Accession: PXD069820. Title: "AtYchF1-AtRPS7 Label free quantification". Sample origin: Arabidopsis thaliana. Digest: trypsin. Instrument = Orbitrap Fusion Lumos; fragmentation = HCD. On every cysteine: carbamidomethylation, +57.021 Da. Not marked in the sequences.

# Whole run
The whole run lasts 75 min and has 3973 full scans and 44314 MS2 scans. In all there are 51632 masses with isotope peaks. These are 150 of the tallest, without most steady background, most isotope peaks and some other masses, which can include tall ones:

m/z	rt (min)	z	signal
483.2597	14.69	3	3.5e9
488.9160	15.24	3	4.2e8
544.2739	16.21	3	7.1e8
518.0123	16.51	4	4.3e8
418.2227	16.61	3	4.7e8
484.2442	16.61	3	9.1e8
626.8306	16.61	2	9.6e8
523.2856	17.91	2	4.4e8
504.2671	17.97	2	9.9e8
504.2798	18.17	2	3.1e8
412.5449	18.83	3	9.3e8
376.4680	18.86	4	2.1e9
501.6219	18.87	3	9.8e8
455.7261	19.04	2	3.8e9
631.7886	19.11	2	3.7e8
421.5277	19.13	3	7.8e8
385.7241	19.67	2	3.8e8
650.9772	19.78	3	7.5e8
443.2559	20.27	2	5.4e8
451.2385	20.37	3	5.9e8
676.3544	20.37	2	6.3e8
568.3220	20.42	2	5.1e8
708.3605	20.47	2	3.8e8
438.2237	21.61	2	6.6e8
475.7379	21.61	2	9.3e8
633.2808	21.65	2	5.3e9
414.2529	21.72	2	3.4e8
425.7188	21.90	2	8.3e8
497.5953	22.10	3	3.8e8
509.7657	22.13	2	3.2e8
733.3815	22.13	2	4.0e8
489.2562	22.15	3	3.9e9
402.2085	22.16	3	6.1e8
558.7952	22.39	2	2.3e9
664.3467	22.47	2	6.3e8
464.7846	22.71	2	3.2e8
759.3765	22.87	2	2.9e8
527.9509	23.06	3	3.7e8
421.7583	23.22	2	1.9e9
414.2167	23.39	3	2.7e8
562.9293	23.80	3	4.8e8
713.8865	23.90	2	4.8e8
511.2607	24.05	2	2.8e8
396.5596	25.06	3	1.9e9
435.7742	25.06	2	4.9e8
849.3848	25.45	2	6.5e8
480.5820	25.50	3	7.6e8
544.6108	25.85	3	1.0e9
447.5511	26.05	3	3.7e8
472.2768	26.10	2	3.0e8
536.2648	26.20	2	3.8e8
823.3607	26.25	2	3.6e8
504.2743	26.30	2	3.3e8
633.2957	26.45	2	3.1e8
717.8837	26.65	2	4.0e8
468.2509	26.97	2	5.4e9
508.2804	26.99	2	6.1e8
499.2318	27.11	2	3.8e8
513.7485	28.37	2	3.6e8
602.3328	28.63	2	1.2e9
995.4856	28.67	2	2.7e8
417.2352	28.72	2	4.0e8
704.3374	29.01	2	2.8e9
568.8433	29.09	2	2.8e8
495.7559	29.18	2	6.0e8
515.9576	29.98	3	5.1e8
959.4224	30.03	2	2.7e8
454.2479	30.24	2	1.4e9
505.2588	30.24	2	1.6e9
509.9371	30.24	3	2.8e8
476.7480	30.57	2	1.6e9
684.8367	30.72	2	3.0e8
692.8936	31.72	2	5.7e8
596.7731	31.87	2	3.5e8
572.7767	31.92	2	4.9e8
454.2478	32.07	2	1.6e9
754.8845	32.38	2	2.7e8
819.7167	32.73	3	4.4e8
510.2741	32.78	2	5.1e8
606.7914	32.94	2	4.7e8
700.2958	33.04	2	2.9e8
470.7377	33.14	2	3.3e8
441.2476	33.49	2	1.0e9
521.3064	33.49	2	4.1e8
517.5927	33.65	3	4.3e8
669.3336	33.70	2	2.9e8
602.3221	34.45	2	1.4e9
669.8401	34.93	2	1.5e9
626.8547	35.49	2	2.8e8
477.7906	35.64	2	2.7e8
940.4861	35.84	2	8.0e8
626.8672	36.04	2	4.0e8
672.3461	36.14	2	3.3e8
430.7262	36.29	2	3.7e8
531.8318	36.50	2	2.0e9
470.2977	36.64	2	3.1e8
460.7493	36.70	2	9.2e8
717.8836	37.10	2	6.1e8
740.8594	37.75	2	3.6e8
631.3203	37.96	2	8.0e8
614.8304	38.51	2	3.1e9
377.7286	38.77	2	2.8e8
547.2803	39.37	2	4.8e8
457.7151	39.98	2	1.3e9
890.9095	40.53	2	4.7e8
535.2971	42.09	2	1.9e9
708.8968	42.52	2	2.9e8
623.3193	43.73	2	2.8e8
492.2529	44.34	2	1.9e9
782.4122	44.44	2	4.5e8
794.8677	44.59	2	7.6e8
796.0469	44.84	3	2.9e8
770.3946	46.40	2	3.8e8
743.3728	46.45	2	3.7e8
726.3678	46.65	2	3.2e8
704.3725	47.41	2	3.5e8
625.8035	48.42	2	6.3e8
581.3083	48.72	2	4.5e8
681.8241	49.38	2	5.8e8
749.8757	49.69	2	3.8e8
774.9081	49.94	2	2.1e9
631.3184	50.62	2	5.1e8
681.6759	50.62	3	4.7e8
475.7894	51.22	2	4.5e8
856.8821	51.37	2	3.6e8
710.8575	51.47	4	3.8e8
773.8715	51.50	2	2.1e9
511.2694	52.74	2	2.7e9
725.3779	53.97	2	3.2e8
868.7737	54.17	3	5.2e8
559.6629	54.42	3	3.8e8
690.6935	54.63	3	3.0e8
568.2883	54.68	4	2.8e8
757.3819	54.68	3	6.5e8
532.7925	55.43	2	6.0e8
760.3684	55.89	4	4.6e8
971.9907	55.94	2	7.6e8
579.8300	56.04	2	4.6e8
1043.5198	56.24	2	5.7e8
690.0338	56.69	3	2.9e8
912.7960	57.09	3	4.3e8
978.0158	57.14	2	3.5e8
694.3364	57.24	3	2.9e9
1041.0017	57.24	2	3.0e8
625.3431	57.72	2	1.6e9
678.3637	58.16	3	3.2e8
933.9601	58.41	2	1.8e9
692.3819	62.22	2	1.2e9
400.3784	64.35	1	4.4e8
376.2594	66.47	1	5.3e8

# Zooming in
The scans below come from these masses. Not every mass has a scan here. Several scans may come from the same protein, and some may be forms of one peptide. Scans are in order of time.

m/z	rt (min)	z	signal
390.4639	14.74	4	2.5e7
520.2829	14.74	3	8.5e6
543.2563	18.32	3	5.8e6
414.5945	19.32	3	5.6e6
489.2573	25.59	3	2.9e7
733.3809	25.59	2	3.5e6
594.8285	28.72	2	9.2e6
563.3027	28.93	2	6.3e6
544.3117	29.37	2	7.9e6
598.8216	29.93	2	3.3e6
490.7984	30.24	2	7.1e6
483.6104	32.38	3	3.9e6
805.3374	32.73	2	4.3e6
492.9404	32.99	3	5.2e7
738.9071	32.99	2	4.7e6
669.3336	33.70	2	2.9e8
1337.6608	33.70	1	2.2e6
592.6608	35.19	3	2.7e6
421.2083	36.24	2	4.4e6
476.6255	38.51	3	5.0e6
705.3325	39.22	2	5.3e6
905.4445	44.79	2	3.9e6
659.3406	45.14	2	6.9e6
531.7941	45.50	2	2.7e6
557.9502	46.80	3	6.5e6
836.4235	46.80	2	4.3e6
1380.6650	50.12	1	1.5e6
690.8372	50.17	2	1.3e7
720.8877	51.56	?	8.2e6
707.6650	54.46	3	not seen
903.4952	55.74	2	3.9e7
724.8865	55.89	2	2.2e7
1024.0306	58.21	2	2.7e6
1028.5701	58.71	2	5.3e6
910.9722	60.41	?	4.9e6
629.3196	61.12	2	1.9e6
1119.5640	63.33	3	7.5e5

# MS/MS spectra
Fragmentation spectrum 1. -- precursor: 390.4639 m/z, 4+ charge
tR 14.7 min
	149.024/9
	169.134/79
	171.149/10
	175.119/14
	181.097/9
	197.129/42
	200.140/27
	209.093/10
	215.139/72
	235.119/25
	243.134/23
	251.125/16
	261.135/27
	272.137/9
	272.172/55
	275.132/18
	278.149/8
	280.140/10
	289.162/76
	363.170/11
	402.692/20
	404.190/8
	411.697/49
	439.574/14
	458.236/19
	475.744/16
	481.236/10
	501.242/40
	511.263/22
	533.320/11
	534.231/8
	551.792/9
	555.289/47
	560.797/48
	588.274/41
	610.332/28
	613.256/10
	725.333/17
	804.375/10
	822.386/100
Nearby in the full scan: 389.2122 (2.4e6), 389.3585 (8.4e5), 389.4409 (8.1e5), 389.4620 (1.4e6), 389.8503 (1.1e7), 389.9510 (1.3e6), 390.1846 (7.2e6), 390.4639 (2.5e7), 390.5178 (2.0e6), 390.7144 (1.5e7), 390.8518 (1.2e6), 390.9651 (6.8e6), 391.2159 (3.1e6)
Interpretation: LEPVVAKPHSPDNR (99%)
Source protein: 3-isopropylmalate dehydratase large subunit, chloroplastic (IIL1, Q94AR8)
Interpreted peaks:
- 169.13: int(PV-28)
- 175.12: y1
- 197.13: int(PV)
- 200.14: int(AK)
- 215.14: a2
- 235.12: int(PH)
- 243.13: b2
- 251.13: y4(2+)
- 272.14: y2-17
- 289.16: y2
- 363.17: y6(2+)
- 402.69: y7-18(2+)
- 404.19: y3
- 411.70: y7(2+)
- 439.57: y12(3+)
- 475.74: y8(2+)
- 501.24: y4
- 511.26: y9(2+)
- 534.23: int(PHSPD)
- 551.79: y10-18(2+)
- 560.80: y10(2+)
- 588.27: y5
- 610.33: y11(2+)
- 725.33: y6
- 804.38: y7-18
- 822.39: y7

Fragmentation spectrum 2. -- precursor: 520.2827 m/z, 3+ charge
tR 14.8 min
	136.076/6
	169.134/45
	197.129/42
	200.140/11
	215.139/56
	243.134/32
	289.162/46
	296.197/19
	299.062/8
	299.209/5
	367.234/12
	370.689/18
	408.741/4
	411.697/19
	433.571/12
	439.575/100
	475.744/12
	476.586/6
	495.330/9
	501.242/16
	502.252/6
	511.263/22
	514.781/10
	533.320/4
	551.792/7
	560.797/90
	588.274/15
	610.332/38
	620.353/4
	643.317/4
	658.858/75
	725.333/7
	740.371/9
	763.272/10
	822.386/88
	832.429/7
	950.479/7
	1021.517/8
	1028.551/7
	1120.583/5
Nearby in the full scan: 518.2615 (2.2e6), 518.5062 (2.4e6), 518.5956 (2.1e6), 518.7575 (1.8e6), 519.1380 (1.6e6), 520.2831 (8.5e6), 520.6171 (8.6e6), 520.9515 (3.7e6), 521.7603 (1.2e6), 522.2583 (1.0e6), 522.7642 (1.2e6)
The same neutral mass as scan 1, in a different charge state and at about the same time. The peaks in common include that scan's y6, y7, y7(2+), y8(2+), y9(2+), y10(2+), y11(2+) and y12(3+).
Interpretation: LEPVVAKPHSPDNR (99%)
Source protein: 3-isopropylmalate dehydratase large subunit, chloroplastic (IIL1, Q94AR8)
Interpreted peaks:
- 169.13: int(PV-28)
- 197.13: int(PV)
- 200.14: int(AK)
- 215.14: a2
- 243.13: b2
- 289.16: y2
- 296.20: int(PVV)
- 299.21: int(VAK)
- 367.23: int(PVVA)
- 411.70: y7(2+)
- 439.58: y12(3+)
- 475.74: y8(2+)
- 495.33: int(PVVAK)
- 501.24: y4
- 511.26: y9(2+)
- 551.79: y10-18(2+)
- 560.80: y10(2+)
- 588.27: y5
- 610.33: y11(2+)
- 658.86: y12(2+)
- 725.33: y6
- 822.39: y7
- 950.48: y8
- 1021.52: y9
- 1120.58: y10

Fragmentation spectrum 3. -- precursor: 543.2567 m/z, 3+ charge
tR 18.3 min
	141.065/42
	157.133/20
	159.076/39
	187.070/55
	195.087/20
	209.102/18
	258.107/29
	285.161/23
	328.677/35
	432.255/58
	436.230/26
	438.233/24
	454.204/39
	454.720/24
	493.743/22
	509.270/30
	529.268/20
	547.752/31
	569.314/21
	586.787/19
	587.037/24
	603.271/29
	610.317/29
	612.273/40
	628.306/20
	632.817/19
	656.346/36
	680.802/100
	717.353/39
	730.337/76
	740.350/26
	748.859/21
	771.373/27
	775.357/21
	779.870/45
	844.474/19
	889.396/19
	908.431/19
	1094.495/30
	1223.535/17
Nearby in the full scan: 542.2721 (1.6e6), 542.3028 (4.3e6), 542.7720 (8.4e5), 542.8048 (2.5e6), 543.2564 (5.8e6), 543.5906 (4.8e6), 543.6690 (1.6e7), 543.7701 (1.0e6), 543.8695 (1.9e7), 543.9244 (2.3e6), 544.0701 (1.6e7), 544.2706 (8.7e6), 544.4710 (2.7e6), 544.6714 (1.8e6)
Interpretation: MFRPADGNETAGAYK (90%)
Source protein: Transketolase-1, chloroplastic (TKL-1, Q8RWV0) (or a close relative)
Interpreted peaks:
- 438.23: y4
- 509.27: y5
- 610.32: y6
- 740.35: y14-17(2+)
- 748.86: y14(2+)
- 775.36: b7
- 889.40: b8

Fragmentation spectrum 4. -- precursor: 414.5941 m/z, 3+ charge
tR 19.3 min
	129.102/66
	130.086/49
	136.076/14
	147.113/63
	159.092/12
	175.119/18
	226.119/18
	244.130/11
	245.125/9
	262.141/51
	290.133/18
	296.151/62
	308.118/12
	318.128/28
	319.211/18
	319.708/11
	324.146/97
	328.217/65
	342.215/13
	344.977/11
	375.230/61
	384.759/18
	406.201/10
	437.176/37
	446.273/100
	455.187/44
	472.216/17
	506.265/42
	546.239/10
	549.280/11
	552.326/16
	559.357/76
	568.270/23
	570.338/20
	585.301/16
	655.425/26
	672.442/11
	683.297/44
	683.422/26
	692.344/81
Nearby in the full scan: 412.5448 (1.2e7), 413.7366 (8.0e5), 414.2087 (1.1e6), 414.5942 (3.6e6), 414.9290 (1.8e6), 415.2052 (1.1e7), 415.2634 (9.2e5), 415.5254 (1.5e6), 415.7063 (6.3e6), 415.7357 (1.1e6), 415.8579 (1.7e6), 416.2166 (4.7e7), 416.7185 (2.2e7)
Interpretation: RKTPSILALSR (99%)
Source protein: Transketolase-1, chloroplastic (TKL-1, Q8RWV0)
Interpreted peaks:
- 175.12: y1
- 245.13: y2-17
- 342.22: b6(2+)
- 446.27: y4
- 552.33: b5-18
- 559.36: y5
- 570.34: b5
- 655.43: a6
- 672.44: y6
- 683.42: b6

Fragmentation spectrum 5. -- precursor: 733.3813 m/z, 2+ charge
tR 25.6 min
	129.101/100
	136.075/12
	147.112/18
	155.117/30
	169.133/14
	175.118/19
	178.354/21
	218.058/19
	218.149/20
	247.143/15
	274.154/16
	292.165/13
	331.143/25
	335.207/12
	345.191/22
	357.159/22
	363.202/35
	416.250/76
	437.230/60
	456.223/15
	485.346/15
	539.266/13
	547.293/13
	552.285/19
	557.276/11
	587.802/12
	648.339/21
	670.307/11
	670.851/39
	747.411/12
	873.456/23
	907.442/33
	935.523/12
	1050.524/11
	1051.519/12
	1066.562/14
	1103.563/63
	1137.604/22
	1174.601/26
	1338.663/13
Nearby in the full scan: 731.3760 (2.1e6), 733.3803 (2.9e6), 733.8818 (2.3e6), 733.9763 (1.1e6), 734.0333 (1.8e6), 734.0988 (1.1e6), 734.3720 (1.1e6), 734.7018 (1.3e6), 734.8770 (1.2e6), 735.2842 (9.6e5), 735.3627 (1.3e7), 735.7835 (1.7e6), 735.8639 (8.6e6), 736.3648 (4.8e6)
Interpretation: KYAPVCVTMPTAK (99%)
Source protein: Photosystem II 5 kDa protein, chloroplastic (AXX17_At1g45600, A0A178WMH6)
Interpreted peaks:
- 129.10: y1-18
- 136.08: immonium Y
- 147.11: y1
- 218.15: y2
- 274.15: b2-18
- 292.17: b2
- 335.21: a3
- 345.19: b3-18
- 357.16: int(PVC)
- 363.20: b3
- 416.25: y4
- 547.29: y5
- 552.29: y10(2+)
- 557.28: int(PVCVT)
- 587.80: y11(2+)
- 648.34: y6
- 747.41: y7
- 907.44: y8
- 1050.52: b9
- 1051.52: b9 isotope
- 1103.56: y10
- 1174.60: y11

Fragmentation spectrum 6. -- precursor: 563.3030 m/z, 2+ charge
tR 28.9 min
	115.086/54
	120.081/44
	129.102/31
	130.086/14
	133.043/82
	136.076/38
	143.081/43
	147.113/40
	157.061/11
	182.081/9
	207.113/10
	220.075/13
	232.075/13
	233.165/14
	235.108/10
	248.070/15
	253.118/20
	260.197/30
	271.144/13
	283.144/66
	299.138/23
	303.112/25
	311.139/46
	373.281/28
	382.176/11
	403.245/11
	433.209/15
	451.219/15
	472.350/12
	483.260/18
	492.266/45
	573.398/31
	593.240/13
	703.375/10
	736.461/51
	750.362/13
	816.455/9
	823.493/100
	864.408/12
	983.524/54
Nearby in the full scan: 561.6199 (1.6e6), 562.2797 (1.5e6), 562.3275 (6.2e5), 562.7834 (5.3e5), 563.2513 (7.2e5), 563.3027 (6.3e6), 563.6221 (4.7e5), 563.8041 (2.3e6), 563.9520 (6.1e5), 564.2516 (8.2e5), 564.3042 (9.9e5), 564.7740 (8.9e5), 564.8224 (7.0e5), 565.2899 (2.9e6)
Interpretation: AACSYTVIIK (99%)
Source protein: Embryo-specific protein ATS3A (ATS3A, Q681K2)
Interpreted peaks:
- 115.09: a2
- 129.10: y1-18
- 130.09: y1-17
- 133.04: immonium C(cam)
- 136.08: immonium Y
- 143.08: b2
- 147.11: y1
- 220.08: int(CS-28)
- 232.08: int(AC)
- 248.07: int(CS)
- 260.20: y2
- 303.11: b3
- 373.28: y3
- 403.25: y7-18(2+)
- 451.22: int(SYTV)
- 472.35: y4
- 483.26: y8-18(2+)
- 492.27: y8(2+)
- 573.40: y5
- 736.46: y6
- 823.49: y7
- 983.52: y8

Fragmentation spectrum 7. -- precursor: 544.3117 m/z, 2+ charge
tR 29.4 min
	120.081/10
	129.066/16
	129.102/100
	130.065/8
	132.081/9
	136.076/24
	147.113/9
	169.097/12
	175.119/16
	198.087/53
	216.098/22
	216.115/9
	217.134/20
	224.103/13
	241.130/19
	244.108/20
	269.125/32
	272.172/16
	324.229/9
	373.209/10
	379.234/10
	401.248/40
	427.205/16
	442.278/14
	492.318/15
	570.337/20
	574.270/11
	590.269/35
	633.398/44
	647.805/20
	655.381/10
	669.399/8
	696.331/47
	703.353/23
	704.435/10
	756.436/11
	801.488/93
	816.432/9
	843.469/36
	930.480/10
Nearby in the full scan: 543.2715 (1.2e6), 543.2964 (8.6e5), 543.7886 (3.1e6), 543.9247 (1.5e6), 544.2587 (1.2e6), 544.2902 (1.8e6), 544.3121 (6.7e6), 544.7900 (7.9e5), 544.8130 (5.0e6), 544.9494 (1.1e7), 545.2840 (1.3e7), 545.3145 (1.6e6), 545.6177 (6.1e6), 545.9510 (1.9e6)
Interpretation: GASAPAPLLYK (99%)
Source protein: Transketolase-1, chloroplastic (TKL-1, Q8RWV0)
Interpreted peaks:
- 129.07: b2
- 129.10: y1-18
- 136.08: immonium Y
- 147.11: y1
- 198.09: b3-18
- 216.10: b3
- 269.13: b4-18
- 324.23: int(PLL)
- 379.23: int(PAPL)
- 401.25: y7(2+)
- 492.32: int(PAPLL)
- 633.40: y5
- 655.38: int(PAPLLY)
- 704.44: y6
- 801.49: y7

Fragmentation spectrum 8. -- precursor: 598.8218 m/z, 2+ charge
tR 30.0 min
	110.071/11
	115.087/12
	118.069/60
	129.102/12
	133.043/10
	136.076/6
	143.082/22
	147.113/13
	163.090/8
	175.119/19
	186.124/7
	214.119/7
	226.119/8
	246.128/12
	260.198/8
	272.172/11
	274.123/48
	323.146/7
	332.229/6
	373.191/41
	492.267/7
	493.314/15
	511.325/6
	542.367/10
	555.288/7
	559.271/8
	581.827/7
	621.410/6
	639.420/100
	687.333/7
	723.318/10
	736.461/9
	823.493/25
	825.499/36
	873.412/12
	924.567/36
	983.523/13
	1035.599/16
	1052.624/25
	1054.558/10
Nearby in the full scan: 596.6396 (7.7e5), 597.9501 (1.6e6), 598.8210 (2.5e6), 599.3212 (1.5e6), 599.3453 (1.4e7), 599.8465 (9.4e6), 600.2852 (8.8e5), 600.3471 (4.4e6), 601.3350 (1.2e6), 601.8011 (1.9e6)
Relative to scan 6, this peptide measures about 71.04 Da heavier. Recurring here: that scan's b2, y1, y2, y6, y7, y8 and y8(2+).
Interpretation: AAACSYTVIIK (99%)
Source protein: Embryo-specific protein ATS3A (ATS3A, Q681K2)
Interpreted peaks:
- 115.09: a2
- 129.10: y1-18
- 133.04: immonium C(cam)
- 136.08: immonium Y
- 143.08: b2
- 147.11: y1
- 186.12: a3
- 214.12: b3
- 260.20: y2
- 492.27: y8(2+)
- 736.46: y6
- 823.49: y7
- 983.52: y8
- 1054.56: y9

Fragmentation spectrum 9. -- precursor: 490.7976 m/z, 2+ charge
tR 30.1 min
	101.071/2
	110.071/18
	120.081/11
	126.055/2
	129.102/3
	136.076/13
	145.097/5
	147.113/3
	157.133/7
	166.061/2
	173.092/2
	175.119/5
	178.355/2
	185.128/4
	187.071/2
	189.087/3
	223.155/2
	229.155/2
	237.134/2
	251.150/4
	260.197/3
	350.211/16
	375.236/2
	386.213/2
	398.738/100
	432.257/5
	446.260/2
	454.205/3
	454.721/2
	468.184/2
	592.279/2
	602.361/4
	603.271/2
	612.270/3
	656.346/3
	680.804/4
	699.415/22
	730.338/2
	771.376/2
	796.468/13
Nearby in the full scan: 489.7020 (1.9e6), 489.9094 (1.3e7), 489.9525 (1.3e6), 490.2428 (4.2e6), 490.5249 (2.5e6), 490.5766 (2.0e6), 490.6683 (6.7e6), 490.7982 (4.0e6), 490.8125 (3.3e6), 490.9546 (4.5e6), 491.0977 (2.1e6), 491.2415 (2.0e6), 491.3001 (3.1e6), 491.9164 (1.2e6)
Interpretation: LAPPNLTVR (99%)
Source protein: Peroxidase 39 (PER39, Q9SUT2)
Interpreted peaks:
- 157.13: a2
- 175.12: y1
- 185.13: b2
- 350.21: y6(2+)
- 375.24: y3
- 398.74: y7(2+)
- 602.36: y5
- 699.42: y6
- 796.47: y7

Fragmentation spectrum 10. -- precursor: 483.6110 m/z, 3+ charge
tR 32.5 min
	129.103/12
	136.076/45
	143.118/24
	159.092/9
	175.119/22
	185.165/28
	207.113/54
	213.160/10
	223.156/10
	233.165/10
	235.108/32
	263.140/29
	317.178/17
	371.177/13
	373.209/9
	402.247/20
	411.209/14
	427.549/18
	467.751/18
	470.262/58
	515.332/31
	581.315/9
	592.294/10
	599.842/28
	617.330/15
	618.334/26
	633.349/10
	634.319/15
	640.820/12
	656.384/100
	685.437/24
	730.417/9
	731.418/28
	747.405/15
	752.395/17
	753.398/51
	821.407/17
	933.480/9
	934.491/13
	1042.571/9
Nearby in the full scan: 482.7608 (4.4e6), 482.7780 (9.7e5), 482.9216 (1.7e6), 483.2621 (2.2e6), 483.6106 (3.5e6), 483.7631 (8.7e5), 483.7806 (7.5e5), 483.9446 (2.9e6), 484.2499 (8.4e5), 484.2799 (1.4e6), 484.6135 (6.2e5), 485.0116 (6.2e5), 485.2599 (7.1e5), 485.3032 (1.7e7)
Interpretation: HLRPEMGLLNIR (99%)
Source protein: 3-isopropylmalate dehydrogenase 3, chloroplastic (IMDH3, Q9SA14)
Interpreted peaks:
- 175.12: y1
- 223.16: a2
- 317.18: b5(2+)
- 402.25: y3
- 411.21: b7(2+)
- 467.75: b8(2+)
- 515.33: y4
- 581.32: b10(2+)
- 599.84: y10(2+)
- 633.35: b5
- 656.38: y11(2+)
- 685.44: y6
- 821.41: b7
- 934.49: b8
- 1042.57: y9
Looks chimeric with: AYLFPPEK (2+, m/z 482.76): b2 235.11, y3 373.21, y4 470.26, y5 617.33, y6 730.42

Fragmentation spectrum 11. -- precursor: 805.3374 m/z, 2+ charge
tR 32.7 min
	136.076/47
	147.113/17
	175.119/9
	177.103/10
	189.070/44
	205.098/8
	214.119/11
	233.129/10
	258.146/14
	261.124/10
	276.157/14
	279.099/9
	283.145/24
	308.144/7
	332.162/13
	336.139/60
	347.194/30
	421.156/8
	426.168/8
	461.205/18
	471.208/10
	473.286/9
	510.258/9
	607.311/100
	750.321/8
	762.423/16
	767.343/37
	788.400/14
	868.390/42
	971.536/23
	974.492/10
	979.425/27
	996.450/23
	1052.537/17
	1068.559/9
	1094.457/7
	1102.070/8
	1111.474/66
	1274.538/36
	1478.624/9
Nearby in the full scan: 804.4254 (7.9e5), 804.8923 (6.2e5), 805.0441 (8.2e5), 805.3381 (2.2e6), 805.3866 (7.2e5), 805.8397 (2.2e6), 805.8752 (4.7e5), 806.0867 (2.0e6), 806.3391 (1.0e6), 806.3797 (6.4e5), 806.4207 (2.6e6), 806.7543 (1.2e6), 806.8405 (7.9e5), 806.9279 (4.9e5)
Interpretation: MGFYDQTCPYAEK (99%)
Source protein: Peroxidase 39 (PER39, Q9SUT2)
Interpreted peaks:
- 136.08: immonium Y
- 147.11: y1
- 177.10: int(GF-28)
- 189.07: b2
- 205.10: int(GF)
- 233.13: int(PY-28)
- 258.15: y2-18
- 261.12: int(PY)
- 276.16: y2
- 279.10: int(YD)
- 308.14: a3
- 332.16: int(PYA)
- 336.14: b3
- 347.19: y3
- 421.16: int(CPY)
- 426.17: int(FYD)
- 461.21: int(PYAE)
- 510.26: y4
- 607.31: y5
- 750.32: y6-17
- 767.34: y6
- 868.39: y7
- 979.43: y8-17
- 996.45: y8
- 1094.46: y9-17
- 1111.47: y9
- 1274.54: y10
- 1478.62: y12

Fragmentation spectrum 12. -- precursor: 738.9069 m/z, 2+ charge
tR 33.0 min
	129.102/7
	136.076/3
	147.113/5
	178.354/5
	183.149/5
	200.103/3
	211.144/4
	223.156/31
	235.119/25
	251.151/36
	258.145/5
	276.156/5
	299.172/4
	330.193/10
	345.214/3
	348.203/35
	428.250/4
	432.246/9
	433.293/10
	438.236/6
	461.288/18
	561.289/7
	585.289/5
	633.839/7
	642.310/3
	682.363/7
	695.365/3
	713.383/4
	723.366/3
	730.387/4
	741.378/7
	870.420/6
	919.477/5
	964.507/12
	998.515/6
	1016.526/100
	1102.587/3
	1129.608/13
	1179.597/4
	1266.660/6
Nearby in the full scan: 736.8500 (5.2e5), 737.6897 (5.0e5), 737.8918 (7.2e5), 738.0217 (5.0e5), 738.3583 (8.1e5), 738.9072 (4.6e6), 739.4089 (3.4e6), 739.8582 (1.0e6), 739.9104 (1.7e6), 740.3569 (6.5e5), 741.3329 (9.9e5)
Interpretation: LPHLPGTSIEGVEK (99%)
Source protein: Transketolase-1, chloroplastic (TKL-1, Q8RWV0)
Interpreted peaks:
- 129.10: y1-18
- 147.11: y1
- 183.15: a2
- 211.14: b2
- 223.16: int(HL-28)
- 235.12: int(PH)
- 251.15: int(HL)
- 258.15: y2-18
- 276.16: y2
- 330.19: b3-18
- 348.20: b3
- 432.25: y4
- 433.29: a4
- 461.29: b4
- 561.29: y5
- 585.29: int(PGTSIE)
- 633.84: y12(2+)
- 682.36: y13(2+)
- 730.39: precursor-17(2+)
- 919.48: y9
- 998.52: y10-18
- 1016.53: y10
- 1102.59: b11
- 1129.61: y11
- 1266.66: y12
Looks chimeric with: QAVTNPTNTIFGSK (2+, m/z 739.39): b2 200.10, b3 299.17, y4 438.24, y9 964.51, y11 1179.60

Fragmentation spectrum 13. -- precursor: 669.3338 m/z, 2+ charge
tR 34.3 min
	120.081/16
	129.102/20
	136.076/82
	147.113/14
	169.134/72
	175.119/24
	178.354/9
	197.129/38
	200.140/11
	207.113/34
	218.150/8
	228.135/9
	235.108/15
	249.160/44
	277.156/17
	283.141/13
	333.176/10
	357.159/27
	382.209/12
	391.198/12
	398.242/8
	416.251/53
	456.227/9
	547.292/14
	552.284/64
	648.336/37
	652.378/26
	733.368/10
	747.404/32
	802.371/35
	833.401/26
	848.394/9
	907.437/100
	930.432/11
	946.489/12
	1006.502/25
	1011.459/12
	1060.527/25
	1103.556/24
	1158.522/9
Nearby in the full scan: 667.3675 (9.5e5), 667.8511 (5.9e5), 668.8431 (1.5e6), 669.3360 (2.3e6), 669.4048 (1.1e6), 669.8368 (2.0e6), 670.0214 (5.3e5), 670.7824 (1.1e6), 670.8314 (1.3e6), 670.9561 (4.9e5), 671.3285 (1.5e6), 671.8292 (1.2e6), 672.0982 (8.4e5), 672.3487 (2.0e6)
Relative to scan 5, the neutral mass is about 128.10 Da lighter. Shared peaks include scan 5's y2, y4, y5, y6, y7, y8, y10 and y10(2+). Shifted by that mass: that scan's b3 to 235.11 (b2 here).
Interpretation: YAPVCVTMPTAK (99%)
Source protein: Photosystem II 5 kDa protein, chloroplastic (AXX17_At1g45600, A0A178WMH6)
Interpreted peaks:
- 129.10: y1-18
- 136.08: immonium Y
- 147.11: y1
- 169.13: int(PV-28)
- 197.13: int(PV)
- 200.14: y2-18
- 207.11: a2
- 218.15: y2
- 235.11: b2
- 357.16: int(PVC)
- 398.24: y4-18
- 416.25: y4
- 456.23: int(PVCV)
- 547.29: y5
- 552.28: y10(2+)
- 648.34: y6
- 747.40: y7
- 907.44: y8
- 1006.50: y9
- 1103.56: y10
Looks chimeric with: YLNLSDNALGEK (2+, m/z 668.84): b2 277.16, y3 333.18, b3 391.20, y8 833.40, y9 946.49, y10 1060.53

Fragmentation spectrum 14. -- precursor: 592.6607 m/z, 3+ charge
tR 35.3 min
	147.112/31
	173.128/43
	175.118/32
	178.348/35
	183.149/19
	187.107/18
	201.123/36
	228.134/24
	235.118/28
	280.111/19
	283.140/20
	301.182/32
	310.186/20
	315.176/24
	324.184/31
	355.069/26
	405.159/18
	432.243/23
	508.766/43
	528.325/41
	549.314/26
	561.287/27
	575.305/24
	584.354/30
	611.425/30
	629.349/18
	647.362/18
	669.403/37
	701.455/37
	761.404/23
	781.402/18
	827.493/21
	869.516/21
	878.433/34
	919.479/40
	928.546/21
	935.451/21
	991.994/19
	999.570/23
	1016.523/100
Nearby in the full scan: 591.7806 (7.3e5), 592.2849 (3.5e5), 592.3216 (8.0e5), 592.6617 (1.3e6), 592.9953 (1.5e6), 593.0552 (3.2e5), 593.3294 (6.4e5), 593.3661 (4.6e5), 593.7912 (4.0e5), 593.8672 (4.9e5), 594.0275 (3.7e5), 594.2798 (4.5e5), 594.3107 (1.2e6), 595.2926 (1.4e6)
Interpretation: [+43.0058]-QKLPHLPGTSIEGVEK (30%) or QK[+43.0058]LPHLPGTSIEGVEK (10%)
The fragments leave the site open.
Source protein: Transketolase-1, chloroplastic (TKL-1, Q8RWV0), if the peptide is right
Interpreted peaks, assuming the first:
- 147.11: y1
- 283.14: b2-17
- 315.18: b5-18(2+)
- 324.18: b5(2+)
- 432.24: y4
- 508.77: y10(2+)
- 561.29: y5
- 629.35: b5-18
- 647.36: b5
- 761.40: y7
- 919.48: y9
- 1016.52: y10

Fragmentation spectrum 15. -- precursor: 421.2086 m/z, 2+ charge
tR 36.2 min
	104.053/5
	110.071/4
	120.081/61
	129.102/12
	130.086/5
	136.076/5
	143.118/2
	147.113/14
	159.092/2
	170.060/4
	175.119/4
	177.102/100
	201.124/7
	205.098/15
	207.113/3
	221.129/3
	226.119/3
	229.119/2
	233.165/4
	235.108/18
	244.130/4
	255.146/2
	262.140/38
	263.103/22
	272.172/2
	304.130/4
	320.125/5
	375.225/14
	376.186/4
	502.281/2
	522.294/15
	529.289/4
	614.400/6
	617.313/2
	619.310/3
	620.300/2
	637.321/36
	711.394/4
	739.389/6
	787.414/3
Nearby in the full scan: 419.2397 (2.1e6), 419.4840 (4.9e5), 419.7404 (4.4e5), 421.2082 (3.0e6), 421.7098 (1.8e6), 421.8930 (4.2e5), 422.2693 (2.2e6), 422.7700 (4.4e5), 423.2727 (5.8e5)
Interpretation: GFDFIDK (98%)
Source protein: Peroxidase 39 (PER39, Q9SUT2) (or a close relative)
Interpreted peaks:
- 120.08: immonium F
- 129.10: y1-18
- 130.09: y1-17
- 147.11: y1
- 177.10: a2
- 201.12: int(ID-28)
- 205.10: b2
- 229.12: int(ID)
- 235.11: int(FD-28)
- 244.13: y2-18
- 262.14: y2
- 263.10: int(FD)
- 320.13: b3
- 375.23: y3
- 376.19: int(DFI)
- 522.29: y4
- 619.31: y5-18
- 620.30: y5-17
- 637.32: y5

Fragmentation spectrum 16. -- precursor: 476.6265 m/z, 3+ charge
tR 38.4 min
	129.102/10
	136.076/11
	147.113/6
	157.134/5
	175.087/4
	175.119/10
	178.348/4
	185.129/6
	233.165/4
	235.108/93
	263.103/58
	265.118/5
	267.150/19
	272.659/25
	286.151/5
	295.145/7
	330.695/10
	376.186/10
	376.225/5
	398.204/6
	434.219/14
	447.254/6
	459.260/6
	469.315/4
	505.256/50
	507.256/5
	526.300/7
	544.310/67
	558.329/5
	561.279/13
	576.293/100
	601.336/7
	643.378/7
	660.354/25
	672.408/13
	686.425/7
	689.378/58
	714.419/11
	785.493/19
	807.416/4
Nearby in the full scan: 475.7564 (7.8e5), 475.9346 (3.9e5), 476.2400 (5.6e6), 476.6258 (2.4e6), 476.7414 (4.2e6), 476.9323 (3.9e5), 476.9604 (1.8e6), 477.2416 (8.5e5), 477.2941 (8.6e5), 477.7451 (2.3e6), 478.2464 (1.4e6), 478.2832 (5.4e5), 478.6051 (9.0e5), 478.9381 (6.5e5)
Interpretation: VKVPTFLVPATQK (99%)
Source protein: 3-isopropylmalate dehydratase large subunit, chloroplastic (IIL1, Q94AR8)
Interpreted peaks:
- 129.10: y1-18
- 147.11: y1
- 272.66: y5(2+)
- 398.20: int(PATQ)
- 447.25: y4
- 459.26: int(PTFL)
- 526.30: y5-18
- 544.31: y5
- 558.33: int(PTFLV)
- 643.38: y6
- 672.41: b6
- 785.49: b7
Looks chimeric with: DFLAAMQR (2+, m/z 476.24): y1 175.12, b2 263.10, b3 376.19, y3 434.22, y4 505.26, y5 576.29, y6 689.38

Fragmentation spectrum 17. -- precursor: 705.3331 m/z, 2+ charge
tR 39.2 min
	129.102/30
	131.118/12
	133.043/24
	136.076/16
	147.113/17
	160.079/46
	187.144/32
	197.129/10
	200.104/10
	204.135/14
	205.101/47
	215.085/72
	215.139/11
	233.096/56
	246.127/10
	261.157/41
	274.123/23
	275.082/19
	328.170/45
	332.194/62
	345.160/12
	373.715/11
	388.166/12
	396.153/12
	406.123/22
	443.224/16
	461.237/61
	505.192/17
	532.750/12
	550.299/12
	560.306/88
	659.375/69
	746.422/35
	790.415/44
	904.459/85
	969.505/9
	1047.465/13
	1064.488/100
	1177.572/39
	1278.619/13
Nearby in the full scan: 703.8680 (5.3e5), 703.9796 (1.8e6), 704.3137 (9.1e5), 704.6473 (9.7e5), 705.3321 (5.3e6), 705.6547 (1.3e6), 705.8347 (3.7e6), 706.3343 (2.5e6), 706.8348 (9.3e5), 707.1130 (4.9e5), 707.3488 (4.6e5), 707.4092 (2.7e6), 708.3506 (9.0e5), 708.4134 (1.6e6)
Interpretation: MTLCNMVVEAGGK (99%)
Source protein: 3-isopropylmalate dehydratase large subunit, chloroplastic (IIL1, Q94AR8)
Interpreted peaks:
- 129.10: y1-18
- 133.04: immonium C(cam)
- 147.11: y1
- 187.14: int(TL-28)
- 197.13: int(TL-18)
- 204.14: y2
- 205.10: a2
- 215.09: b2-18
- 215.14: int(TL)
- 233.10: b2
- 246.13: int(LC-28)
- 261.16: y3
- 274.12: int(LC)
- 275.08: int(CN)
- 328.17: b3-18
- 332.19: y4
- 345.16: int(NMV)
- 388.17: int(LCN)
- 406.12: int(CNM)
- 443.22: y5-18
- 461.24: y5
- 505.19: int(CNMV)
- 532.75: y10(2+)
- 560.31: y6
- 659.38: y7
- 790.42: y8
- 904.46: y9
- 1047.47: y10-17
- 1064.49: y10
- 1177.57: y11
- 1278.62: y12

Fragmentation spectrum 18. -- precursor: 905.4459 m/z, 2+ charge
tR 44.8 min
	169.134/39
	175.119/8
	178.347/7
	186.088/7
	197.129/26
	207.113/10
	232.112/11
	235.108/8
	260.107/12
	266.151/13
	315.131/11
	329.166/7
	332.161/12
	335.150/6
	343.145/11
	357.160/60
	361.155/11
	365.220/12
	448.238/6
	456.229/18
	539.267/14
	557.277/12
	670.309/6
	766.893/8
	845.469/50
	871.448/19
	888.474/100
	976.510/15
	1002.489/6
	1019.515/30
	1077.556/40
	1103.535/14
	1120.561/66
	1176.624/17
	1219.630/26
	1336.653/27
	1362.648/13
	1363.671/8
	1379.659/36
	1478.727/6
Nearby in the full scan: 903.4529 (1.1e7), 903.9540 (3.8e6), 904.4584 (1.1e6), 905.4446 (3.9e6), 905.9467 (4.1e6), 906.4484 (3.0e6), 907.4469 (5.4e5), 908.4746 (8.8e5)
Against scan 13, this peptide measures about 472.22 Da heavier. The peaks in common include scan 13's b2. Shifted by that mass: scan 13's y4 to 888.47 (y7 here), y5 to 1019.52 (y8 here), y6 to 1120.56 (y9 here), y7 to 1219.63 (y10 here), y8 to 1379.66 (y11 here).
Interpretation: YAPVCVTMPTAK[+43.0058]ICR (85%)
Source protein: Photosystem II 5 kDa protein, chloroplastic (AXX17_At1g45600, A0A178WMH6)
Interpreted peaks:
- 169.13: int(PV-28)
- 175.12: y1
- 197.13: int(PV)
- 207.11: a2
- 232.11: int(VC-28)
- 235.11: b2
- 260.11: int(VC)
- 332.16: b3
- 335.15: y2
- 343.15: int(CVT-18)
- 357.16: int(PVC)
- 361.16: int(CVT)
- 448.24: y3
- 456.23: int(PVCV)
- 557.28: int(PVCVT)
- 871.45: y7-17
- 888.47: y7
- 1002.49: y8-17
- 1019.52: y8
- 1103.54: y9-17
- 1120.56: y9
- 1219.63: y10
- 1362.65: b12
- 1379.66: y11
- 1478.73: y12

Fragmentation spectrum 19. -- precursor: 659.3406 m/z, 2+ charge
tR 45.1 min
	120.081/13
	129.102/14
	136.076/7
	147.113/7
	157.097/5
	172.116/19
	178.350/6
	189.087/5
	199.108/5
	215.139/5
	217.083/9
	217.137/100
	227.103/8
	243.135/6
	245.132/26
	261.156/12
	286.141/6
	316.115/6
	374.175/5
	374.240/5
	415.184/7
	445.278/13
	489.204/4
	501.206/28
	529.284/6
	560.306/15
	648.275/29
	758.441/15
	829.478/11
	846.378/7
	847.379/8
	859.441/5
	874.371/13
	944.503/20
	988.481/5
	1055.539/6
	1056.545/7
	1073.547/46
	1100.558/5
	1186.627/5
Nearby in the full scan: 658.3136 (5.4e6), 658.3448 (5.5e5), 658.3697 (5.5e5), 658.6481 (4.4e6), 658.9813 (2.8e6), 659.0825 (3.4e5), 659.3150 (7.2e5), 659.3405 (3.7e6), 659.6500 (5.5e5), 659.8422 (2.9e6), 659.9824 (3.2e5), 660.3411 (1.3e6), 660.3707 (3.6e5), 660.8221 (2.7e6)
Interpretation: MIEDAVVDALNK (99%)
Source protein: 3-isopropylmalate dehydrogenase 3, chloroplastic (IMDH3, Q9SA14)
Interpreted peaks:
- 129.10: y1-18
- 147.11: y1
- 215.14: int(IE-28)
- 217.14: a2
- 243.14: int(IE)
- 245.13: b2
- 261.16: y2
- 286.14: int(DAV)
- 316.12: int(EDA)
- 374.18: b3
- 374.24: y3
- 415.18: int(EDAV)
- 445.28: y4
- 489.20: b4
- 560.31: y5
- 758.44: y7
- 829.48: y8
- 944.50: y9
- 1055.54: y10-18
- 1056.55: y10-18 isotope
- 1073.55: y10
- 1186.63: y11

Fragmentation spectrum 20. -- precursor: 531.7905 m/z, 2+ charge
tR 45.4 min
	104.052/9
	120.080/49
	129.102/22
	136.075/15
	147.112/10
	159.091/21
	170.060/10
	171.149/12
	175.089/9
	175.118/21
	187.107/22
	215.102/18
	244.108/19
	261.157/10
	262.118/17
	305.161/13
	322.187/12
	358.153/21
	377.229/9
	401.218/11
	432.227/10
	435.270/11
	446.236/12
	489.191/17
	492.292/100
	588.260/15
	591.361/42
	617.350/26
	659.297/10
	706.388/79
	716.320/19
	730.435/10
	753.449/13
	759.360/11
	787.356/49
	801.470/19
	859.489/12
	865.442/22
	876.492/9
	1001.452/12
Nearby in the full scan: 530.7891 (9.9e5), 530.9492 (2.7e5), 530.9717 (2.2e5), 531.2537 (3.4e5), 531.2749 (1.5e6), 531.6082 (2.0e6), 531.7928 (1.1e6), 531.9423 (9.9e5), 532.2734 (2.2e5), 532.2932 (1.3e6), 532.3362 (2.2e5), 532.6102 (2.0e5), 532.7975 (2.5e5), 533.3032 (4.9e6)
Interpretation: WGLFIANKN (99%)
Source protein: Phosphoethanolamine N-methyltransferase 1 (NMT1, Q9FR44)
Interpreted peaks:
- 120.08: immonium F
- 159.09: immonium W
- 244.11: b2
- 261.16: y2
- 446.24: y4
- 617.35: b5
- 706.39: y6
- 876.49: y8
Looks chimeric with: GYHMVAGAVDVGLFR (3+, m/z 531.27): y1 175.12, y2 322.19, b3 358.15, y3 435.27, b4 489.19, y4 492.29, b5 588.26, y5 591.36, b6 659.30, b7 716.32, b8 787.36, b10 1001.45

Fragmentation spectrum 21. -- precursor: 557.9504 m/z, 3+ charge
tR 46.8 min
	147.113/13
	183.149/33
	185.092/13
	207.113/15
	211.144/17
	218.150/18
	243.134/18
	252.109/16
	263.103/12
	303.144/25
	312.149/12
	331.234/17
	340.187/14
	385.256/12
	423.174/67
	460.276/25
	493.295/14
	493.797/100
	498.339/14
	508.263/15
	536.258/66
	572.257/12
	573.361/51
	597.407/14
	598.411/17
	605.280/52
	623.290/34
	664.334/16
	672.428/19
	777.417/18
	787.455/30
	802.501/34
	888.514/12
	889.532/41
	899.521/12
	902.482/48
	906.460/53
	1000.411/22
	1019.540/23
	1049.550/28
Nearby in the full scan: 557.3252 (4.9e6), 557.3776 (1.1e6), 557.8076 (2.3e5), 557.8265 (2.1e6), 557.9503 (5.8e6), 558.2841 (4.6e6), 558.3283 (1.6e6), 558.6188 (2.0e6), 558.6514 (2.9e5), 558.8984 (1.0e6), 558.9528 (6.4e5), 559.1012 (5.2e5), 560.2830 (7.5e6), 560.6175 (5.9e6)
Interpretation: HNGNISFDDVIEIAK (99%)
Source protein: Large ribosomal subunit protein uL11x (RPL12C, Q9FF52)
Interpreted peaks:
- 147.11: y1
- 218.15: y2
- 243.13: int(IE)
- 252.11: b2
- 263.10: int(FD)
- 303.14: b6-18(2+)
- 312.15: b6(2+)
- 331.23: y3
- 423.17: b4
- 460.28: y4
- 508.26: a5
- 536.26: b5
- 573.36: y5
- 605.28: b6-18
- 623.29: b6
- 672.43: y6
- 787.46: y7
- 902.48: y8
- 1000.41: b9
- 1049.55: y9

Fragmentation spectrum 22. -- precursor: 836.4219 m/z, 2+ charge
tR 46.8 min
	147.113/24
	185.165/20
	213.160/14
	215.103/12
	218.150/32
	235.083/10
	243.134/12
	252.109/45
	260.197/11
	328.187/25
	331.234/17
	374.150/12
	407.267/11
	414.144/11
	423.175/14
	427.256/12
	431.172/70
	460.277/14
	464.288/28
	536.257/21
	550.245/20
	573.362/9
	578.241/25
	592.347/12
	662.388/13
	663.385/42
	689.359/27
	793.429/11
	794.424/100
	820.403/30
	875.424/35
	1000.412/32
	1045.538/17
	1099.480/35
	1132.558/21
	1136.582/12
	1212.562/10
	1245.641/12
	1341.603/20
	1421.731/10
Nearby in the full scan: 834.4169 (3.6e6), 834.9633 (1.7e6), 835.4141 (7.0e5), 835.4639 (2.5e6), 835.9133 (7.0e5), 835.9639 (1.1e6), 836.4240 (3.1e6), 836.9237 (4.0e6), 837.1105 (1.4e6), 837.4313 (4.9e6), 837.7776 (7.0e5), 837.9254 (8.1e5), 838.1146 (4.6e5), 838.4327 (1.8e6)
Same neutral mass as scan 21, in a different charge state and at about the same time. Shared peaks include that scan's b4, b5, b9, y1, y2, y3, y4 and y5.
Interpretation: HNGNISFDDVIEIAK (99%)
Source protein: Large ribosomal subunit protein uL11x (RPL12C, Q9FF52)
Interpreted peaks:
- 147.11: y1
- 218.15: y2
- 235.08: b2-17
- 252.11: b2
- 328.19: int(DVI)
- 331.23: y3
- 423.18: b4
- 427.26: int(IEIA)
- 460.28: y4
- 536.26: b5
- 550.25: b10(2+)
- 573.36: y5
- 1000.41: b9
- 1099.48: b10
- 1136.58: y10
- 1212.56: b11
- 1341.60: b12

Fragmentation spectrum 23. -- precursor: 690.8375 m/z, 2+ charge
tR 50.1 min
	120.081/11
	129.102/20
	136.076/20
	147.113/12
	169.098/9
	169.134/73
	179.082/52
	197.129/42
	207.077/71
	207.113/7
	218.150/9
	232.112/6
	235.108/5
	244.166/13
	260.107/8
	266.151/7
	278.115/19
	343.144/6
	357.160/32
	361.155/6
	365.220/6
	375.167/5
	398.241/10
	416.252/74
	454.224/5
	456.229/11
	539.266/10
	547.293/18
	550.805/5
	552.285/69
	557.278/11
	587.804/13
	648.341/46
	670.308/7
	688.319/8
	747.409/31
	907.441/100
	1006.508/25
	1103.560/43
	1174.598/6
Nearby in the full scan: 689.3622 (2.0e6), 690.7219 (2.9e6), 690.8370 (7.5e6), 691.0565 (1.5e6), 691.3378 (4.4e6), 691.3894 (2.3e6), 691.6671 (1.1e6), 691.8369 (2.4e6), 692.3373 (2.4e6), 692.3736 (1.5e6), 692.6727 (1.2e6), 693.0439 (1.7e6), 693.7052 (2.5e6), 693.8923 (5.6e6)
Relative to scan 13, this peptide measures about 43.01 Da heavier. Shared peaks include scan 13's y4, y5, y6, y7, y8, y9, y10 and y10(2+). Shifted by that mass: that scan's b2 to 278.12.
Interpretation: [+43.0058]-YAPVCVTMPTAK (85%)
Source protein: Photosystem II 5 kDa protein, chloroplastic (AXX17_At1g45600, A0A178WMH6)
Interpreted peaks:
- 129.10: y1-18
- 136.08: immonium Y
- 147.11: y1
- 169.10: int(AP)
- 169.13: int(PV-28)
- 179.08: a1
- 197.13: int(PV)
- 207.08: b1
- 218.15: y2
- 260.11: b2-18
- 278.12: b2
- 343.14: int(CVT-18)
- 357.16: b3-18
- 361.16: int(CVT)
- 375.17: b3
- 398.24: y4-18
- 416.25: y4
- 454.22: y8(2+)
- 456.23: b4-18
- 547.29: y5
- 552.29: y10(2+)
- 557.28: int(PVCVT)
- 587.80: y11(2+)
- 648.34: y6
- 688.32: int(PVCVTM)
- 747.41: y7
- 907.44: y8
- 1006.51: y9
- 1103.56: y10
- 1174.60: y11

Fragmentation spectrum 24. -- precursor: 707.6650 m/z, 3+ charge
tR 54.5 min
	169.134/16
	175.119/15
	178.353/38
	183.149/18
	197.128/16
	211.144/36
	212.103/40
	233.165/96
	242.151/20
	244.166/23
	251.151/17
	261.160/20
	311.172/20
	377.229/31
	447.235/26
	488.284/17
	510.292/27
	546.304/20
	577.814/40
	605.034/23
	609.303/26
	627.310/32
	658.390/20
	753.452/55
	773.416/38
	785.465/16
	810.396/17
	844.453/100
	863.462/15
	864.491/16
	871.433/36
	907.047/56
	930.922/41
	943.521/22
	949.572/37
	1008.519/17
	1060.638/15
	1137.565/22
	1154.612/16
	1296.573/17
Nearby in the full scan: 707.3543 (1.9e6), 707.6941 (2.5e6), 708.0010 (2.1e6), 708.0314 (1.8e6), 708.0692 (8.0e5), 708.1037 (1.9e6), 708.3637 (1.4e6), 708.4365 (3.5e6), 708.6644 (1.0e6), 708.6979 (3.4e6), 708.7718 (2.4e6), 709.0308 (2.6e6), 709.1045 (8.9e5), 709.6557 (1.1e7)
Interpretation: FISDFSKEDYDDIVGGWK (60%)
Source protein: Phosphoethanolamine N-methyltransferase 1 (NMT1, Q9FR44), if the peptide is right
Interpreted peaks:
- 233.17: a2
- 261.16: b2
- 447.24: y4
- 546.30: y5
- 871.43: y8-18
- 930.92: y16(2+)
- 1296.57: y11

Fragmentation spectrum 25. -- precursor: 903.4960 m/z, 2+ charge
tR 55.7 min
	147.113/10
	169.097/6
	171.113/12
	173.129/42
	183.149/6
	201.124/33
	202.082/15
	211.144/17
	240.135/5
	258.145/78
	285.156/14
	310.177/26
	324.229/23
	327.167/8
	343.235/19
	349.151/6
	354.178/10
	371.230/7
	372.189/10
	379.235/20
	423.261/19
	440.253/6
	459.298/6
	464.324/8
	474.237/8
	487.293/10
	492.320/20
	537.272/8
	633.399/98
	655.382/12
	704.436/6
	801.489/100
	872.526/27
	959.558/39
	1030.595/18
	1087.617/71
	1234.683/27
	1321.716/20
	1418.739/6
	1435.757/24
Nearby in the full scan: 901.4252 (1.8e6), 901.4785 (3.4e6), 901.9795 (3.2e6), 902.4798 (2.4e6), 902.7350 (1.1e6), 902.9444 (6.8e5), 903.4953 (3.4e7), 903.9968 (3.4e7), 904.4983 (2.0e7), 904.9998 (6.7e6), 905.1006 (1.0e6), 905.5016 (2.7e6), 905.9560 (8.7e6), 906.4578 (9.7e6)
Against scan 7, this peptide measures about 718.37 Da heavier. The peaks in common include that scan's y1, y5, y6 and y7.
Interpretation: SIGINSFGASAPAPLLYK (99%)
Source protein: Transketolase-1, chloroplastic (TKL-1, Q8RWV0)
Interpreted peaks:
- 147.11: y1
- 169.10: int(AP)
- 171.11: int(IG)
- 173.13: a2
- 183.15: int(PL-28)
- 201.12: b2
- 202.08: int(NS)
- 211.14: int(PL)
- 240.14: b3-18
- 258.15: b3
- 285.16: int(GIN)
- 310.18: y2
- 324.23: int(PLL)
- 327.17: int(ASAP)
- 343.24: a4
- 349.15: int(NSF)
- 371.23: b4
- 372.19: int(GINS)
- 379.24: int(PAPL)
- 423.26: y3
- 487.29: int(PLLY)
- 492.32: int(PAPLL)
- 633.40: y5
- 655.38: int(PAPLLY)
- 704.44: y6
- 801.49: y7
- 872.53: y8
- 959.56: y9
- 1030.60: y10
- 1087.62: y11
- 1234.68: y12
- 1321.72: y13
- 1418.74: y14-17
- 1435.76: y14

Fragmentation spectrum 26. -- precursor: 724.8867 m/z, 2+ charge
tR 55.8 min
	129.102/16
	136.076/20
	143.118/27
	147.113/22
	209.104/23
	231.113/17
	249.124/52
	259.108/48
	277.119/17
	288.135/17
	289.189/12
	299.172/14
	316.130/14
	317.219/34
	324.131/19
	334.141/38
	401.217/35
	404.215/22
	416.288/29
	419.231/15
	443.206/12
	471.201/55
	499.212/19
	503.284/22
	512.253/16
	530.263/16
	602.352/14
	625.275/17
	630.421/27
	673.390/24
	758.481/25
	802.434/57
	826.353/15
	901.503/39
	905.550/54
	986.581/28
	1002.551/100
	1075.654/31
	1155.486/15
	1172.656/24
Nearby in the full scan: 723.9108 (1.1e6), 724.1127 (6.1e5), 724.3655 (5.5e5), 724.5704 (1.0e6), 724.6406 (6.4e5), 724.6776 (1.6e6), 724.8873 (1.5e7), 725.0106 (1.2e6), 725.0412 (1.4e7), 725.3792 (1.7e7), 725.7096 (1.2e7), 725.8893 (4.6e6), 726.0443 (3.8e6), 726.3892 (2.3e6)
Interpretation: EFGITVEAVVDAAK (99%)
Source protein: Transketolase-1, chloroplastic (TKL-1, Q8RWV0)
Interpreted peaks:
- 129.10: y1-18
- 147.11: y1
- 249.12: a2
- 259.11: b2-18
- 277.12: b2
- 289.19: y3
- 316.13: b3-18
- 334.14: b3
- 404.22: y4
- 419.23: int(FGIT)
- 503.28: y5
- 530.26: b5-18
- 602.35: y6
- 673.39: y7
- 802.43: y8
- 901.50: y9
- 1002.55: y10
- 1172.66: y12
Looks chimeric with: HADFPGSNNGTGLFQTIVGLK (3+, m/z 725.05): b2 209.10, y3 317.22, b3 324.13, y4 416.29, b4 471.20, b6 625.28, y6 630.42, y7 758.48, b8 826.35, y8 905.55, y10 1075.65, b12 1155.49

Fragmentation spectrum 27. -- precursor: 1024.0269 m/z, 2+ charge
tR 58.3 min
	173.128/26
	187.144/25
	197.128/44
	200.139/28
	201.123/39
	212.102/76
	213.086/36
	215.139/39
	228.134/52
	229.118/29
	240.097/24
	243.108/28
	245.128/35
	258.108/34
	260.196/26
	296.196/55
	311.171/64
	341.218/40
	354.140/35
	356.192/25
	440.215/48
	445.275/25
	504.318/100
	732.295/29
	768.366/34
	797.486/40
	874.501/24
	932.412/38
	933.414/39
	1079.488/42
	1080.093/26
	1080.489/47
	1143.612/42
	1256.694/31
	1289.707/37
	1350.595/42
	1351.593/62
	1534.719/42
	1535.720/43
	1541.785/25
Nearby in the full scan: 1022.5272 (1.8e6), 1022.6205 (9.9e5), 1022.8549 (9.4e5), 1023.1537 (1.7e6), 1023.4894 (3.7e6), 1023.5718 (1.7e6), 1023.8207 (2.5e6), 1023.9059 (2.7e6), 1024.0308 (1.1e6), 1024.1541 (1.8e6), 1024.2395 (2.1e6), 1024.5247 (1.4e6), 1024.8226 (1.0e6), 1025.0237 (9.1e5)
Interpretation: GLFESDAALTMNPAALAQVK (60%)
Source protein: Peroxidase 39 (PER39, Q9SUT2), if the peptide is right
Interpreted peaks:
- 445.28: y4
- 797.49: y8
- 1143.61: y11
- 1256.69: y12

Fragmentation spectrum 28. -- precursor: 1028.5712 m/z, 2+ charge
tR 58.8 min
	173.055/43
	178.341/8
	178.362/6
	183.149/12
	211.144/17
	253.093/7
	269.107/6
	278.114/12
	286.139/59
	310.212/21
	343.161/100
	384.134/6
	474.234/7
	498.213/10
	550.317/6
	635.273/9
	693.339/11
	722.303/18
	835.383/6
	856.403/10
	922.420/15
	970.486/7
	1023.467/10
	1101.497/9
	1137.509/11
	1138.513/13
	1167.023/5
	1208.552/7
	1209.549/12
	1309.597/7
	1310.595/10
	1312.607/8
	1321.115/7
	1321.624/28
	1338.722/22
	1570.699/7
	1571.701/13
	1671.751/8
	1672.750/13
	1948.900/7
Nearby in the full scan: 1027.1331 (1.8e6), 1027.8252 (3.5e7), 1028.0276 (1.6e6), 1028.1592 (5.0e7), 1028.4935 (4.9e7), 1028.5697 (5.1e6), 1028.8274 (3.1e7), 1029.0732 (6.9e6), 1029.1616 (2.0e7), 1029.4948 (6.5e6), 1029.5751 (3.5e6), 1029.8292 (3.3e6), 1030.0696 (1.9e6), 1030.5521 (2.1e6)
Interpretation: YNITLLPGDGIGPEVISVAK (45%)
Source protein: 3-isopropylmalate dehydrogenase 3, chloroplastic (IMDH3, Q9SA14), if the peptide is right
Interpreted peaks:
- 278.11: b2
- 474.23: b4-18
- 970.49: b9-17
- 1338.72: y14

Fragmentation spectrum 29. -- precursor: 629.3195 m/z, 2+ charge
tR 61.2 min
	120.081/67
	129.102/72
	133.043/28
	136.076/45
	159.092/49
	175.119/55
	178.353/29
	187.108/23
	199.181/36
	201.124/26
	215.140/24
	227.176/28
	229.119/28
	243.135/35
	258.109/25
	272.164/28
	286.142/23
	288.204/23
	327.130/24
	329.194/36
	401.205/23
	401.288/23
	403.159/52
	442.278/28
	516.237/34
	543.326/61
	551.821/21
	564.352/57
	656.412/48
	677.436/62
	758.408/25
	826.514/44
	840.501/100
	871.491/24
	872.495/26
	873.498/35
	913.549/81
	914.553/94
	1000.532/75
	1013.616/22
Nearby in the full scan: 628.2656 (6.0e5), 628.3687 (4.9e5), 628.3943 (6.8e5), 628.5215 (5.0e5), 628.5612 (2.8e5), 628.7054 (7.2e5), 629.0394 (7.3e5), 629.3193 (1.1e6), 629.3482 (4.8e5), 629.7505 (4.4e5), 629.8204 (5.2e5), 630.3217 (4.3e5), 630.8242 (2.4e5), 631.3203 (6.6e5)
Interpretation: [+43.0058]-DVCYLYLLR (75%)
Source protein: Embryo-specific protein ATS3A (ATS3A, Q681K2), if the peptide is right
Interpreted peaks:
- 133.04: immonium C(cam)
- 136.08: immonium Y
- 175.12: y1
- 258.11: b2
- 288.20: y2
- 401.29: y3
- 564.35: y4
- 677.44: y5
- 840.50: y6
- 1000.53: y7

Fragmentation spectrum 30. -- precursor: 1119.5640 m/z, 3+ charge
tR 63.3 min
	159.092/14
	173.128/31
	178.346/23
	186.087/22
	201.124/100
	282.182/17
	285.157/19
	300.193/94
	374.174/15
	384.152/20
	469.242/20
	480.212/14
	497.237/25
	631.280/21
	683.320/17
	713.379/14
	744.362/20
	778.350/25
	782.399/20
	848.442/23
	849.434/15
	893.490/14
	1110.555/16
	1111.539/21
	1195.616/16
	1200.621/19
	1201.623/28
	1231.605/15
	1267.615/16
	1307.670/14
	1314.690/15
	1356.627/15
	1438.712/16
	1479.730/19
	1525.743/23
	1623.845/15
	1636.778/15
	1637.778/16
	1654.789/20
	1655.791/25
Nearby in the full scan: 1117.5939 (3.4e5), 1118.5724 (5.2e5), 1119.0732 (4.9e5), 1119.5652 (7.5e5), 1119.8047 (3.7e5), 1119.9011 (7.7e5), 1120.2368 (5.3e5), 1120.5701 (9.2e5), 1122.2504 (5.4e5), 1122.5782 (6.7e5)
Interpretation: SLVVPGDNIWVNVDVLMTHDVCGPGAFGIFK (90%)
Source protein: 3-isopropylmalate dehydratase large subunit, chloroplastic (IIL1, Q94AR8)
Interpreted peaks:
- 159.09: immonium W
- 173.13: a2
- 201.12: b2
- 282.18: b3-18
- 300.19: b3
- 384.15: int(PGDN)
- 497.24: int(PGDNI)
- 683.32: int(PGDNIW)
- 744.36: y14-18(2+)
- 782.40: b8
- 893.49: y9
- 1231.61: y22(2+)
- 1267.62: y12
- 1479.73: y27(2+)

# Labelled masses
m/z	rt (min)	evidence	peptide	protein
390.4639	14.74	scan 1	LEPVVAKPHSPDNR	IIL1
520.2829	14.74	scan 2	LEPVVAKPHSPDNR	IIL1
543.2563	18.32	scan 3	MFRPADGNETAGAYK	TKL-1 (or a close relative)
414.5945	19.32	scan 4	RKTPSILALSR	TKL-1
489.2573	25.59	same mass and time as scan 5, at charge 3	KYAPVCVTMPTAK	Photosystem II 5 kDa protein, chloroplastic (A0A178WMH6)
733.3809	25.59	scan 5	KYAPVCVTMPTAK	Photosystem II 5 kDa protein, chloroplastic (A0A178WMH6)
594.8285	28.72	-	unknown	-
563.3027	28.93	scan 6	AACSYTVIIK	ATS3A
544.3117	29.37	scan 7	GASAPAPLLYK	TKL-1
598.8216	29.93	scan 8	AAACSYTVIIK	ATS3A
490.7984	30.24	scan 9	LAPPNLTVR	PER39
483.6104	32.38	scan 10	HLRPEMGLLNIR	IMDH3
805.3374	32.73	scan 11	MGFYDQTCPYAEK	PER39
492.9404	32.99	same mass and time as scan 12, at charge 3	LPHLPGTSIEGVEK	TKL-1
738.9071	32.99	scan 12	LPHLPGTSIEGVEK	TKL-1
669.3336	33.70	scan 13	YAPVCVTMPTAK	Photosystem II 5 kDa protein, chloroplastic (A0A178WMH6)
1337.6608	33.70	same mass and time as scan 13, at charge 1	YAPVCVTMPTAK	Photosystem II 5 kDa protein, chloroplastic (A0A178WMH6)
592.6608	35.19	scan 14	[+43.0058]-QKLPHLPGTSIEGVEK (only a guess)	TKL-1, if the peptide is right
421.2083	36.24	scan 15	GFDFIDK	PER39 (or a close relative)
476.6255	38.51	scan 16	VKVPTFLVPATQK	IIL1
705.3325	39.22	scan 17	MTLCNMVVEAGGK	IIL1
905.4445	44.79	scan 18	YAPVCVTMPTAK[+43.0058]ICR	Photosystem II 5 kDa protein, chloroplastic (A0A178WMH6)
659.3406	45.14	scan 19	MIEDAVVDALNK	IMDH3
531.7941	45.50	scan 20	WGLFIANKN	NMT1
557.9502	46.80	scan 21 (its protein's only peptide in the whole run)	HNGNISFDDVIEIAK	RPL12C (rests on one peptide)
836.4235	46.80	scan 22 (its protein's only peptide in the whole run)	HNGNISFDDVIEIAK	RPL12C (rests on one peptide)
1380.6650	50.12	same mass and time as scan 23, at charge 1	[+43.0058]-YAPVCVTMPTAK	Photosystem II 5 kDa protein, chloroplastic (A0A178WMH6)
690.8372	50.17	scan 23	[+43.0058]-YAPVCVTMPTAK	Photosystem II 5 kDa protein, chloroplastic (A0A178WMH6)
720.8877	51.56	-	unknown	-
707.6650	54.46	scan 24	FISDFSKEDYDDIVGGWK (uncertain)	NMT1, if the peptide is right
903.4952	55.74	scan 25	SIGINSFGASAPAPLLYK	TKL-1
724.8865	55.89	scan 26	EFGITVEAVVDAAK	TKL-1
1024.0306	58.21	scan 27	GLFESDAALTMNPAALAQVK (uncertain)	PER39, if the peptide is right
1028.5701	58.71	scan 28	YNITLLPGDGIGPEVISVAK (only a guess)	IMDH3, if the peptide is right
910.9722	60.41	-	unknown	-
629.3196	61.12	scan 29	[+43.0058]-DVCYLYLLR (uncertain)	ATS3A, if the peptide is right
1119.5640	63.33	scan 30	SLVVPGDNIWVNVDVLMTHDVCGPGAFGIFK	IIL1

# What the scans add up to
- Scans 1, 2, 16, 17 and 30: 4 peptides of 3-isopropylmalate dehydratase large subunit, chloroplastic (IIL1, Q94AR8). These scans cover residues 81-111, 288-300, 344-357 and 398-410 of its 509 residues.
- Scans 3, 4, 7, 12, 25 and 26: 6 peptides of Transketolase-1, chloroplastic (TKL-1, Q8RWV0). These scans cover residues 568-582, 588-598, 601-614 and 707-738 of its 741 residues. 1 of the peptides could also come from a close relative. Scan 14 may belong here too.
- Scans 5, 13, 18 and 23: 3 peptides of Photosystem II 5 kDa protein, chloroplastic (AXX17_At1g45600, A0A178WMH6). These scans cover residues 90-105 of its 106 residues.
- Scans 6 and 8: 2 peptides of Embryo-specific protein ATS3A (ATS3A, Q681K2). These scans cover residues 45-55 of its 179 residues. Scan 29 may belong here too.
- Scans 9, 11 and 15: 3 peptides of Peroxidase 39 (PER39, Q9SUT2). These scans cover residues 27-39 and 90-105 of its 326 residues. 1 of the peptides could also come from a close relative. Scan 27 may belong here too.
- Scans 10 and 19: 2 peptides of 3-isopropylmalate dehydrogenase 3, chloroplastic (IMDH3, Q9SA14). These scans cover residues 126-137 and 359-370 of its 404 residues. Scan 28 may belong here too.